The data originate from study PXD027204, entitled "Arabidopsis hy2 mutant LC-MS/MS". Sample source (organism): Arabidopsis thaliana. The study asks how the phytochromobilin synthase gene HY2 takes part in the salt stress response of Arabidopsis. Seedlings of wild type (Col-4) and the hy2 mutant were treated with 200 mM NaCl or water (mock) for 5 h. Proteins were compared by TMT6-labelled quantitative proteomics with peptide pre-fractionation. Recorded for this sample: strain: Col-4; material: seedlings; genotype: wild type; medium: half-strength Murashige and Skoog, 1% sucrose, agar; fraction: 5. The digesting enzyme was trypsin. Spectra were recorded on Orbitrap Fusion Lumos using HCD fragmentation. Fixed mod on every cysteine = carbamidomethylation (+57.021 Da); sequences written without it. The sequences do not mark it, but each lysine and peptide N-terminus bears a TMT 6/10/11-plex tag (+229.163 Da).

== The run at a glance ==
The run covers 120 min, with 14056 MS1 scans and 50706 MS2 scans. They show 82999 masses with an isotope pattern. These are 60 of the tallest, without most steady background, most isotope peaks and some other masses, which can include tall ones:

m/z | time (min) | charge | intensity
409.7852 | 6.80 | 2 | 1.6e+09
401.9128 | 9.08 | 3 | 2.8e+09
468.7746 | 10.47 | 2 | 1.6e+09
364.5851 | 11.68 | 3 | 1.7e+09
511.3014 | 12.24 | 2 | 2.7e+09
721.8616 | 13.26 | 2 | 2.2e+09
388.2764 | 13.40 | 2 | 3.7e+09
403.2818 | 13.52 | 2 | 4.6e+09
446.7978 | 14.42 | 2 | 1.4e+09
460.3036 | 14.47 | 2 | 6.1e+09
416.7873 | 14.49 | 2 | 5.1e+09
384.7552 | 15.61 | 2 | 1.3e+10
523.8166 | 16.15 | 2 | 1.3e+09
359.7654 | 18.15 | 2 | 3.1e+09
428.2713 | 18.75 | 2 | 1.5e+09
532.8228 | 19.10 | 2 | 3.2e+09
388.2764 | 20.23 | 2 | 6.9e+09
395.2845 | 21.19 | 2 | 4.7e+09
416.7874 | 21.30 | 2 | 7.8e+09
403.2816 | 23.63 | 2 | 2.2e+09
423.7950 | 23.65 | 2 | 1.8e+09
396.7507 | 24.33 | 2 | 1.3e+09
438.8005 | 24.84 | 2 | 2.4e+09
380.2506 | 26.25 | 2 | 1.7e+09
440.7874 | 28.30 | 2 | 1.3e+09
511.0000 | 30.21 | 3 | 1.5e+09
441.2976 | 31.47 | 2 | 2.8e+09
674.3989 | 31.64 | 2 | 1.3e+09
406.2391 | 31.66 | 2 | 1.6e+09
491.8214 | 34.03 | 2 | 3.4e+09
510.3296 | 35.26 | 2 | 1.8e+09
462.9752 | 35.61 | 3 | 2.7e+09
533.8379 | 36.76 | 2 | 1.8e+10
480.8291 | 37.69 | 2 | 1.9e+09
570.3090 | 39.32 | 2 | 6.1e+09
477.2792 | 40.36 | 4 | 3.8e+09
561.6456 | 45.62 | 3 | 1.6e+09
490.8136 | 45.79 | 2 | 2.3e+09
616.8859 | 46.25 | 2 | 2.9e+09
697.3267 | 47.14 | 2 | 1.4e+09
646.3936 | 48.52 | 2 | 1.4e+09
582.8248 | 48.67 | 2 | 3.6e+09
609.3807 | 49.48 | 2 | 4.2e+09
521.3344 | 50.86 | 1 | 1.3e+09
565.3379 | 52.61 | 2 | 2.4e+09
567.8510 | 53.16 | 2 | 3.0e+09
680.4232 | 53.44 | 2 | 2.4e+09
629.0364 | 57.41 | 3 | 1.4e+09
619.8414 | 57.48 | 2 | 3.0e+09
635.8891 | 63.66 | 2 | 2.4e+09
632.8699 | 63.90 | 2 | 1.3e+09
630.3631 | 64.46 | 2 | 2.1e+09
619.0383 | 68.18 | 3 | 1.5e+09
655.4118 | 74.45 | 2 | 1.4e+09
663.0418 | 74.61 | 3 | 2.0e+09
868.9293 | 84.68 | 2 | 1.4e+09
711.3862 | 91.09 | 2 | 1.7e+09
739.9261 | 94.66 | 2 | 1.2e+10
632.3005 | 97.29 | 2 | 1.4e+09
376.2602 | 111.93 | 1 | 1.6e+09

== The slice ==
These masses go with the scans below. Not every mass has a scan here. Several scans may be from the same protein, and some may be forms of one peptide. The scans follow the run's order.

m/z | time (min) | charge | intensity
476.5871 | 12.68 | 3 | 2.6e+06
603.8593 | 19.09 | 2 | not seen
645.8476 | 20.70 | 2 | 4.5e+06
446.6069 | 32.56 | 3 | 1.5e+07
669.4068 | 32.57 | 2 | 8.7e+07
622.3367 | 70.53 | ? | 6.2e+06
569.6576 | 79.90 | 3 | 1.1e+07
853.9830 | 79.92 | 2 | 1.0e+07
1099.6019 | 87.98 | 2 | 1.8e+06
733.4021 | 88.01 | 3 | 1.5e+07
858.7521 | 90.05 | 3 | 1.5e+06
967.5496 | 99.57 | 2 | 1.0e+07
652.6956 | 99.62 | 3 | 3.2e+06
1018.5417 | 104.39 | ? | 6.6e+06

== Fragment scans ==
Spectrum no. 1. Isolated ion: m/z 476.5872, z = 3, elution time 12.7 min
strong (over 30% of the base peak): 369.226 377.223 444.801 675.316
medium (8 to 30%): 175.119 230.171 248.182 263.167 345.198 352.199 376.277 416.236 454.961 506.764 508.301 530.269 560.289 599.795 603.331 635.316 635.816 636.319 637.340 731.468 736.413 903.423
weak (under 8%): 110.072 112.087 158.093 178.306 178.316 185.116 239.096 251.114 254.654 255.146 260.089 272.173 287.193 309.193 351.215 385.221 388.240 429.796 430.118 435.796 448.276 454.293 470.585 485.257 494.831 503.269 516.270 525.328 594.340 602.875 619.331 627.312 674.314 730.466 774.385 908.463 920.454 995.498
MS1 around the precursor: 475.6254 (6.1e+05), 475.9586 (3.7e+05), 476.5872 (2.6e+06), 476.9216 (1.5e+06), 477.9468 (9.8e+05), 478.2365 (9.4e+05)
Peptide: none found

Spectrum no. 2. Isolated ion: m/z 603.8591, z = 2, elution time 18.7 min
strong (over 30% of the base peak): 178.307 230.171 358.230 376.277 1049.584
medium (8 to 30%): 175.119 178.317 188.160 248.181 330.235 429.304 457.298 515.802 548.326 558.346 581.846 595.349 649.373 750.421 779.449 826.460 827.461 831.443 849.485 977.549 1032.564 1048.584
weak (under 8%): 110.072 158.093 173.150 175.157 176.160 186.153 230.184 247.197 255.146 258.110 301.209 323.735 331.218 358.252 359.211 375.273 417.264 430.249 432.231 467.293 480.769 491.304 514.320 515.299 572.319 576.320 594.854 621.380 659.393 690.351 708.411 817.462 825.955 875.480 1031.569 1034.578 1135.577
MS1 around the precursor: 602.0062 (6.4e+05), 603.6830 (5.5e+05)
Peptide: QVTTGDK
Confidence: 0.99
Protein: Peroxisomal nicotinamide adenine dinucleotide carrier (PXN, O04200)
Assigned peaks: 230.17 [intact tag], 330.24 [a1], 358.23 [b1], 376.28 [y1], 429.30 [a2], 457.30 [b2], 491.30 [y2], 548.33 [y3], 558.35 [b3], 594.85 [precursor-H2O++], 595.35 [precursor-NH3++], 649.37 [y4], 659.39 [b4], 750.42 [y5], 831.44 [b6], 849.49 [y6]

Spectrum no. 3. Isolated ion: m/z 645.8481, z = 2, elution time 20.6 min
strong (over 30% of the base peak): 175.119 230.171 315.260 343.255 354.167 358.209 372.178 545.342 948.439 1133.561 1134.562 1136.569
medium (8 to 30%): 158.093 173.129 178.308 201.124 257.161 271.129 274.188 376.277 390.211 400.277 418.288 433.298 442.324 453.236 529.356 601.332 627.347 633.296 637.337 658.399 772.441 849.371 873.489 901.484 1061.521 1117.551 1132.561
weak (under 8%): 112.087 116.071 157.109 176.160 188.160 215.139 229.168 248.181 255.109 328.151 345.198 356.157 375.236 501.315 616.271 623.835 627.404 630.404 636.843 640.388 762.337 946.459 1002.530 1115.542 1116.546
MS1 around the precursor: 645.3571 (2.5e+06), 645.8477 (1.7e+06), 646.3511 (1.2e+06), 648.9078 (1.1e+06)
Peptide: IVSENETNR
Confidence: 0.99
Protein: GYF domain-containing protein (At1g24300, F4I983)
Assigned peaks: 112.09 [Imm-R-NH3], 157.11 [y1-H2O], 158.09 [y1-NH3], 175.12 [y1], 230.17 [intact tag], 315.26 [a1], 343.26 [b1], 390.21 [y3], 442.32 [b2], 529.36 [b3], 616.27 [y5-NH3], 630.40 [a4], 633.30 [y5], 636.84 [precursor-H2O++], 637.34 [precursor-NH3++], 640.39 [b4-H2O], 658.40 [b4], 762.34 [y6], 772.44 [b5], 849.37 [y7], 873.49 [a6], 901.48 [b6], 948.44 [y8], 1002.53 [b7]

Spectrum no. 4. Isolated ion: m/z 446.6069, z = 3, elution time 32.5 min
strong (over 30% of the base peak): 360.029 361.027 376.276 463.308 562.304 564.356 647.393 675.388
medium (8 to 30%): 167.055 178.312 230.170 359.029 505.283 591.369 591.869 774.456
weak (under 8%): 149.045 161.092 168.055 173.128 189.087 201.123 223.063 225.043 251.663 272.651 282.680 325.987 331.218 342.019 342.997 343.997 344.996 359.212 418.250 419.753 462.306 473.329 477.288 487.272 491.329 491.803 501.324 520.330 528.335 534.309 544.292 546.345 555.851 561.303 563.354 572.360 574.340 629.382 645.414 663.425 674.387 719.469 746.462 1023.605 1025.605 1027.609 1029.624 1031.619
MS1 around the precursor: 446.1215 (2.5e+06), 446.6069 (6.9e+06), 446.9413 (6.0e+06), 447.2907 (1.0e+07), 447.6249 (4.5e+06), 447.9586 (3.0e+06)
Peptide: TSSGLVTSK
Confidence: 0.99
Protein: Nucleic acid-binding, OB-fold-like protein (F24G16.250, Q9M1X8)
Assigned peaks: 161.09 [int. TS-CO], 173.13 [int. VT-CO], 189.09 [int. TS], 201.12 [int. VT], 230.17 [intact tag], 282.68 [y3++], 331.22 [b1], 376.28 [y1], 418.25 [b2], 463.31 [y2], 477.29 [a3], 487.27 [b3-H2O], 505.28 [b3], 534.31 [a4], 544.29 [b4-H2O], 546.35 [y3-H2O], 562.30 [b4], 564.36 [y3], 645.41 [y4-H2O], 647.39 [a5], 663.43 [y4], 675.39 [b5], 746.46 [a6], 774.46 [b6]

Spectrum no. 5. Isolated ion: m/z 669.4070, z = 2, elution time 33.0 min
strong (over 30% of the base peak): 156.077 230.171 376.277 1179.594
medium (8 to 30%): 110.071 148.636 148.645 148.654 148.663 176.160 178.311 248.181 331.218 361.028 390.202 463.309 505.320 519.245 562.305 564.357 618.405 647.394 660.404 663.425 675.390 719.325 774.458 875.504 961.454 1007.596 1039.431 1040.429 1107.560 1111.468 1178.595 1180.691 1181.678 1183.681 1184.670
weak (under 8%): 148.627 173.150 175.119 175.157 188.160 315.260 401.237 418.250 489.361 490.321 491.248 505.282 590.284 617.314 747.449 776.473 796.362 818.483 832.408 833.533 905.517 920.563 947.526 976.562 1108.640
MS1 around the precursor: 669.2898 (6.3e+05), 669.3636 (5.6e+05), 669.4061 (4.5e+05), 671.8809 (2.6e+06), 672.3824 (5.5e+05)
The same neutral mass as scan 4, at another charge and at about the same time. Recurring here: scan 4's b3, b4, b5, b6, y1, y2, y3 and y4.
Peptide: TSSGLVTSK
Confidence: 0.99
Protein: Nucleic acid-binding, OB-fold-like protein (F24G16.250, Q9M1X8)
Assigned peaks: 230.17 [intact tag], 331.22 [b1], 376.28 [y1], 418.25 [b2], 463.31 [y2], 505.28 [b3], 562.31 [b4], 564.36 [y3], 647.39 [a5], 660.40 [precursor-H2O++], 663.43 [y4], 675.39 [b5], 774.46 [b6], 833.53 [y6], 875.50 [b7], 920.56 [y7], 1007.60 [y8]
Looks chimeric with: CEAEIEK, 2+, precursor 668.86. Ions: 505.32 [y2], 519.25 [b2], 590.28 [b3], 618.41 [y3], 719.33 [b4], 747.45 [y4], 818.48 [y5], 832.41 [b5], 947.53 [y6], 961.45 [b6]

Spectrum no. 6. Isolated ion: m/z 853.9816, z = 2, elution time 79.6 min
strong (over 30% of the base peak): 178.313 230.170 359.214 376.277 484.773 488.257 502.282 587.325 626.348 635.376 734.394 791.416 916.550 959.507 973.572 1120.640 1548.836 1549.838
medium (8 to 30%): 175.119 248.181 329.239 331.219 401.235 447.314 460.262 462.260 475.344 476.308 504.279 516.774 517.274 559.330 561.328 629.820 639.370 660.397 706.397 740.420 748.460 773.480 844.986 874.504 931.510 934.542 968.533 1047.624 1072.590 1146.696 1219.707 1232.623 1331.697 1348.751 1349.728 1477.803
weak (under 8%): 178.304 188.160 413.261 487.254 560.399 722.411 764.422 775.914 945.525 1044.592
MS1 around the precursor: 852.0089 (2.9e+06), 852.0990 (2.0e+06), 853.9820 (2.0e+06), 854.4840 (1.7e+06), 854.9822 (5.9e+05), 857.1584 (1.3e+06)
Peptide: EEVFGPALCVK
Confidence: 0.99
Protein: Aminoaldehyde dehydrogenase ALDH10A9, peroxisomal (ALDH10A9, Q9STS1)
Assigned peaks: 230.17 [intact tag], 331.22 [a1], 359.21 [b1], 376.28 [y1], 460.26 [a2], 475.34 [y2], 488.26 [b2], 559.33 [a3], 587.33 [b3], 635.38 [y3], 706.40 [a4], 734.39 [b4], 748.46 [y4], 791.42 [b5], 844.99 [precursor-H2O++], 916.55 [y6], 931.51 [a7], 959.51 [b7], 973.57 [y7], 1044.59 [a8], 1072.59 [b8], 1120.64 [y8], 1219.71 [y9], 1232.62 [b9], 1331.70 [b10], 1348.75 [y10]

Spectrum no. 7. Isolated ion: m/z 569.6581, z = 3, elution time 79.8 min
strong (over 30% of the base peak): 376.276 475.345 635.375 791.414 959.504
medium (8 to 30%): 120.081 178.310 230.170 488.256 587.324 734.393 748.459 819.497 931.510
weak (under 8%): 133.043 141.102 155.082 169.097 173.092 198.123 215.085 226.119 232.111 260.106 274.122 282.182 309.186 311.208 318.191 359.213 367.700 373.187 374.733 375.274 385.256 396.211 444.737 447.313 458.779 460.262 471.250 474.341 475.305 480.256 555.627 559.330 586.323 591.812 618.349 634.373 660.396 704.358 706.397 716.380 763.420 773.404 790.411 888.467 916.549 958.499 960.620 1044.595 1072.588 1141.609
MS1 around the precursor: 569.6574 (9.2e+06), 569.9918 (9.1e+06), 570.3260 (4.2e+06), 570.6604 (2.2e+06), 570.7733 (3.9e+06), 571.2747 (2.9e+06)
The same neutral mass as scan 6, at another charge and at about the same time. The peaks in common include that scan's b5, b7, b8, y1, y2, y3, y4 and y6.
Peptide: EEVFGPALCVK
Confidence: 0.99
Protein: Aminoaldehyde dehydrogenase ALDH10A9, peroxisomal (ALDH10A9, Q9STS1)
Assigned peaks: 120.08 [Imm-F], 133.04 [Imm-C(cam)], 141.10 [int. PA-CO], 155.08 [int. GP], 169.10 [int. PA], 226.12 [int. GPA], 230.17 [intact tag], 232.11 [int. CV-CO], 260.11 [int. CV], 274.12 [int. LC], 282.18 [int. PAL], 318.19 [y3++], 359.21 [b1], 373.19 [int. FGPA], 374.73 [y4++], 376.28 [y1], 458.78 [y6++], 460.26 [a2], 475.35 [y2], 488.26 [b2], 559.33 [a3], 587.32 [b3], 618.35 [y3-NH3], 635.38 [y3], 706.40 [a4], 716.38 [b4-H2O], 734.39 [b4], 748.46 [y4], 763.42 [a5], 773.40 [b5-H2O], 791.41 [b5], 819.50 [y5], 888.47 [b6], 916.55 [y6], 931.51 [a7], 959.50 [b7], 1044.60 [a8], 1072.59 [b8]

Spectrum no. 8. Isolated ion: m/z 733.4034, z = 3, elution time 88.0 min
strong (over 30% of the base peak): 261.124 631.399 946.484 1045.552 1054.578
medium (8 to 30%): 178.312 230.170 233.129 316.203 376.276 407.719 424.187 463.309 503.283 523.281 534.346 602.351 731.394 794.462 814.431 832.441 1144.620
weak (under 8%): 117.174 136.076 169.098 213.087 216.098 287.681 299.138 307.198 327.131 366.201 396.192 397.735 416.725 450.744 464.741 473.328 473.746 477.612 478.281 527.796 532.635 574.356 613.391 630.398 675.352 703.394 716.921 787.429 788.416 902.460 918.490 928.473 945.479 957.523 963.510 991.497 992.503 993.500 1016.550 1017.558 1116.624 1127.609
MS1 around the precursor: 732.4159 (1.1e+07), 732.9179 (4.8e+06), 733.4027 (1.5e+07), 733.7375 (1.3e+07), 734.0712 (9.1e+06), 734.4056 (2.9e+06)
Peptide: SWVETNVVPYYPASK
Confidence: 0.99
Protein: glucan endo-1,3-beta-D-glucosidase (AN1_LOCUS24460, A0A654G7V6)
Assigned peaks: 136.08 [Imm-Y], 169.10 [int. PA], 216.10 [int. TN], 230.17 [intact tag], 233.13 [int. PY-CO], 261.12 [int. PY], 307.20 [y4-H2O++], 316.20 [y4++], 376.28 [y1], 397.74 [y5++], 424.19 [int. PYY], 463.31 [y2], 503.28 [b2], 527.80 [y7++], 534.35 [y3], 574.36 [a3], 602.35 [b3], 613.39 [y4-H2O], 631.40 [y4], 703.39 [a4], 731.39 [b4], 794.46 [y5], 814.43 [b5-H2O], 832.44 [b5], 918.49 [a6], 928.47 [b6-H2O], 946.48 [b6], 957.52 [y6], 1017.56 [a7], 1045.55 [b7], 1054.58 [y7], 1116.62 [a8], 1144.62 [b8]

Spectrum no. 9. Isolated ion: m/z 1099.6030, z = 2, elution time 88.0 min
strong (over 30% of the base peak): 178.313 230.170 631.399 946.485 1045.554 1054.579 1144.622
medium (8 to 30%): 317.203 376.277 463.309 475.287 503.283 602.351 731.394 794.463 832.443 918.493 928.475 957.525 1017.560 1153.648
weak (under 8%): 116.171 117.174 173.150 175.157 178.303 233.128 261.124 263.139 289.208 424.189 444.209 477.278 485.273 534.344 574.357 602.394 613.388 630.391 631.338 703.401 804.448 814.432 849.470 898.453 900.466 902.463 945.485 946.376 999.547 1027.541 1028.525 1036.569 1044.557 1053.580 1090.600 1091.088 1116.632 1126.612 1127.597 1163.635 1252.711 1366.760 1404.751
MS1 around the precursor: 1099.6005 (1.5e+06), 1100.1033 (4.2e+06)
Same neutral mass as scan 8, in a different charge state and at about the same time. Recurring here: that scan's b8, y1, y2, y3, y4, y5, y6 and y7.
Peptide: SWVETNVVPYYPASK
Confidence: 0.99
Protein: glucan endo-1,3-beta-D-glucosidase (AN1_LOCUS24460, A0A654G7V6)
Assigned peaks: 230.17 [intact tag], 233.13 [int. PY-CO], 261.12 [int. PY], 289.21 [a1], 317.20 [b1], 376.28 [y1], 424.19 [int. PYY], 444.21 [int. VETN], 463.31 [y2], 475.29 [a2], 485.27 [b2-H2O], 503.28 [b2], 534.34 [y3], 574.36 [a3], 602.35 [b3], 613.39 [y4-H2O], 631.40 [y4], 703.40 [a4], 731.39 [b4], 794.46 [y5], 804.45 [a5], 814.43 [b5-H2O], 832.44 [b5], 918.49 [a6], 928.48 [b6-H2O], 946.49 [b6], 957.53 [y6], 1017.56 [a7], 1027.54 [b7-H2O], 1028.53 [b7-NH3], 1036.57 [y7-H2O], 1045.55 [b7], 1054.58 [y7], 1090.60 [precursor-H2O++], 1091.09 [precursor-NH3++], 1116.63 [a8], 1126.61 [b8-H2O], 1127.60 [b8-NH3], 1144.62 [b8], 1153.65 [y8], 1252.71 [y9], 1366.76 [y10], 1404.75 [b10]

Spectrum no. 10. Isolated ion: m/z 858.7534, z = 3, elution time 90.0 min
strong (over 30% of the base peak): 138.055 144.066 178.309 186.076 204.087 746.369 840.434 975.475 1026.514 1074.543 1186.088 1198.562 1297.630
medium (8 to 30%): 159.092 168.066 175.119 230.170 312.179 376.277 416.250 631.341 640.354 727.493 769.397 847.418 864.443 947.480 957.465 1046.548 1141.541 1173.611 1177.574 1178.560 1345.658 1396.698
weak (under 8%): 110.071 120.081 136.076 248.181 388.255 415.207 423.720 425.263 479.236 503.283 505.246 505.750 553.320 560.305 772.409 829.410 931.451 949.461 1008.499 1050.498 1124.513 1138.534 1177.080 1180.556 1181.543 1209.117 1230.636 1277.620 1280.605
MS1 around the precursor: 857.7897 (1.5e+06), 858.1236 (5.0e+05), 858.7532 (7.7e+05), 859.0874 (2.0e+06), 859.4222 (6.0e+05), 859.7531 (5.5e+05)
Peptide: WSGADTQVVGDWAESQLHR, carrying O-linked sugar of composition HexNAc1 (+203.079 Da) at an undetermined site
Confidence: 0.90
Protein: GYF domain-containing protein (At1g24300, F4I983)
Assigned peaks: 110.07 [Imm-H], 138.06 [HexNAc fragment oxonium], 144.07 [HexNAc fragment oxonium], 159.09 [Imm-W], 168.07 [HexNAc-2H2O oxonium], 175.12 [y1], 186.08 [HexNAc-H2O oxonium], 204.09 [HexNAc oxonium], 230.17 [intact tag], 312.18 [y2], 388.26 [a1], 416.25 [b1], 425.26 [y3], 503.28 [b2], 505.25 [y8-NH3++], 505.75 [y8-NH3++ M+1], 553.32 [y4], 560.31 [b3], 631.34 [b4], 640.35 [y5], 746.37 [b5], 769.40 [y6], 829.41 [b6-H2O], 840.43 [y7], 847.42 [b6], 947.48 [a7], 957.47 [b7-H2O], 975.48 [b7], 1008.50 [y8-H2O], 1026.51 [y8], 1046.55 [a8], 1074.54 [b8], 1124.51 [y9-NH3], 1141.54 [y9], 1173.61 [b9], 1180.56 [y10-H2O], 1181.54 [y10-NH3], 1186.09 [Y0++], 1198.56 [y10], 1230.64 [b10], 1280.61 [y11-NH3], 1297.63 [y11], 1345.66 [b11], 1396.70 [y12]

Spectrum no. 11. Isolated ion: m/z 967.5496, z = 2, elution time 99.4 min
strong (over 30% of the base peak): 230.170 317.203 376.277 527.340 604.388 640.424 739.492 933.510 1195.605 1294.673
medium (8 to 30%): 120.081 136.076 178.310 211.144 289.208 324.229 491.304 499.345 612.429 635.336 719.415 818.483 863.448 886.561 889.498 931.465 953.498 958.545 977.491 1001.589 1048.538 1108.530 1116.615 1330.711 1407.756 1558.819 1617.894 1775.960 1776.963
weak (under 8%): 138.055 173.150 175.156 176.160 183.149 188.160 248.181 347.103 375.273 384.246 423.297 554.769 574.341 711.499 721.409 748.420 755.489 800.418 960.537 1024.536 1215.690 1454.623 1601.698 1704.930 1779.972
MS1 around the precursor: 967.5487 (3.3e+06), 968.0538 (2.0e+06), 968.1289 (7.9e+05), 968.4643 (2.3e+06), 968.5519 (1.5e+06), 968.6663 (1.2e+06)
Peptide: SPIIVFDDVDIDK
Confidence: 0.85
Could also be: SPLIVFDDVDLDK, 0.15
The sequence fits with Ile and with Leu.
Protein: Aminoaldehyde dehydrogenase ALDH10A9, peroxisomal (ALDH10A9, Q9STS1) (or a close relative)
Assigned peaks (best match): 120.08 [Imm-F], 183.15 [int. PI-CO], 211.14 [int. PI], 230.17 [intact tag], 289.21 [a1], 317.20 [b1], 324.23 [int. PII], 376.28 [y1], 423.30 [int. PIIV], 491.30 [y2], 499.35 [a3], 527.34 [b3], 604.39 [y3], 612.43 [a4], 640.42 [b4], 711.50 [a5], 719.42 [y4], 739.49 [b5], 818.48 [y5], 886.56 [b6], 933.51 [y6], 958.55 [precursor-H2O++], 1001.59 [b7], 1048.54 [y7], 1116.62 [b8], 1195.61 [y8], 1215.69 [b9], 1294.67 [y9], 1330.71 [b10], 1407.76 [y10], 1558.82 [b12], 1617.89 [y12]

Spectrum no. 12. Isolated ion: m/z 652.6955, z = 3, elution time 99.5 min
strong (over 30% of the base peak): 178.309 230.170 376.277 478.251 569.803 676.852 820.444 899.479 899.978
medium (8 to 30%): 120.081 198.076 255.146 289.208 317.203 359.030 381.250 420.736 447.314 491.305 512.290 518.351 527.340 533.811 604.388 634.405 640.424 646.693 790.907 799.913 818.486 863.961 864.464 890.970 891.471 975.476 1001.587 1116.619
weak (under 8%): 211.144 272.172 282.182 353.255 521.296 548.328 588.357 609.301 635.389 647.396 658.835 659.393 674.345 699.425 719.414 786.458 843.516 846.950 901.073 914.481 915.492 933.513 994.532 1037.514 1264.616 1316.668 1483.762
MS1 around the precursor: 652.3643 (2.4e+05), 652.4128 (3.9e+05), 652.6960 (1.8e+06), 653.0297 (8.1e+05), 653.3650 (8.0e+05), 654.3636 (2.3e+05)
Peptide: SPLIVFDDVDLDK, carrying a sodium ion in place of a proton (+21.982 Da) at an undetermined site
Confidence: 0.45
Could also be: SPIIVFDDVDIDK with a sodium ion in place of a proton (+21.982 Da); the site is not settled, 0.45
The sequence fits with Ile and with Leu.
Protein: Aminoaldehyde dehydrogenase ALDH10A9, peroxisomal (ALDH10A9, Q9STS1) (or a close relative)
Assigned peaks (best match): 120.08 [Imm-F], 230.17 [intact tag], 289.21 [a1], 317.20 [b1], 376.28 [y1], 478.25 [y6++], 491.31 [y2], 527.34 [b3], 604.39 [y3], 609.30 [y8++], 640.42 [b4], 646.69 [precursor-H2O+++], 658.84 [y9++], 719.41 [y4], 818.49 [y5], 820.44 [y12++], 1001.59 [b7], 1316.67 [y9]

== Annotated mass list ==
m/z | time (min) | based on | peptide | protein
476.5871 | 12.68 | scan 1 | unassigned | -
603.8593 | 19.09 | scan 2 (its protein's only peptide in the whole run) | QVTTGDK | PXN (rests on one peptide)
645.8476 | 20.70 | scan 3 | IVSENETNR | GYF domain-containing protein (F4I983)
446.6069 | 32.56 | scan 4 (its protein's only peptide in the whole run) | TSSGLVTSK | F24G16.250 (rests on one peptide)
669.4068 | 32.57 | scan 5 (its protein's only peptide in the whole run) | TSSGLVTSK | F24G16.250 (rests on one peptide)
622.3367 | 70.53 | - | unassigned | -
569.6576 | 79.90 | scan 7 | EEVFGPALCVK | ALDH10A9
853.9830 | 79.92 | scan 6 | EEVFGPALCVK | ALDH10A9
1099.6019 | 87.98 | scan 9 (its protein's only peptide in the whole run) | SWVETNVVPYYPASK | glucan endo-1,3-beta-D-glucosidase (A0A654G7V6) (rests on one peptide)
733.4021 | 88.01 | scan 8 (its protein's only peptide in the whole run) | SWVETNVVPYYPASK | glucan endo-1,3-beta-D-glucosidase (A0A654G7V6) (rests on one peptide)
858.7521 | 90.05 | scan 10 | WSGADTQVVGDWAESQLHR and O-linked sugar of composition HexNAc1 (+203.079 Da), position not fixed by the fragments | GYF domain-containing protein (F4I983)
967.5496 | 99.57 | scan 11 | SPIIVFDDVDIDK | ALDH10A9 (or a close relative)
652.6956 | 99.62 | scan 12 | SPLIVFDDVDLDK with a sodium ion in place of a proton (+21.982 Da) (unlocalised) (I or L uncertain) | ALDH10A9 (or a close relative)
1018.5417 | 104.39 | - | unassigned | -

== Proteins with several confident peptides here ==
- Scans 3 and 10: 2 peptides of GYF domain-containing protein (At1g24300, F4I983). These scans cover residues 82-90 and 1122-1140 of its 1495 residues.
- Scans 6, 7, 11 and 12: 3 peptides of Aminoaldehyde dehydrogenase ALDH10A9, peroxisomal (ALDH10A9, Q9STS1). These scans cover residues 265-277 and 392-402 of its 503 residues. 2 of the peptides could also come from a close relative.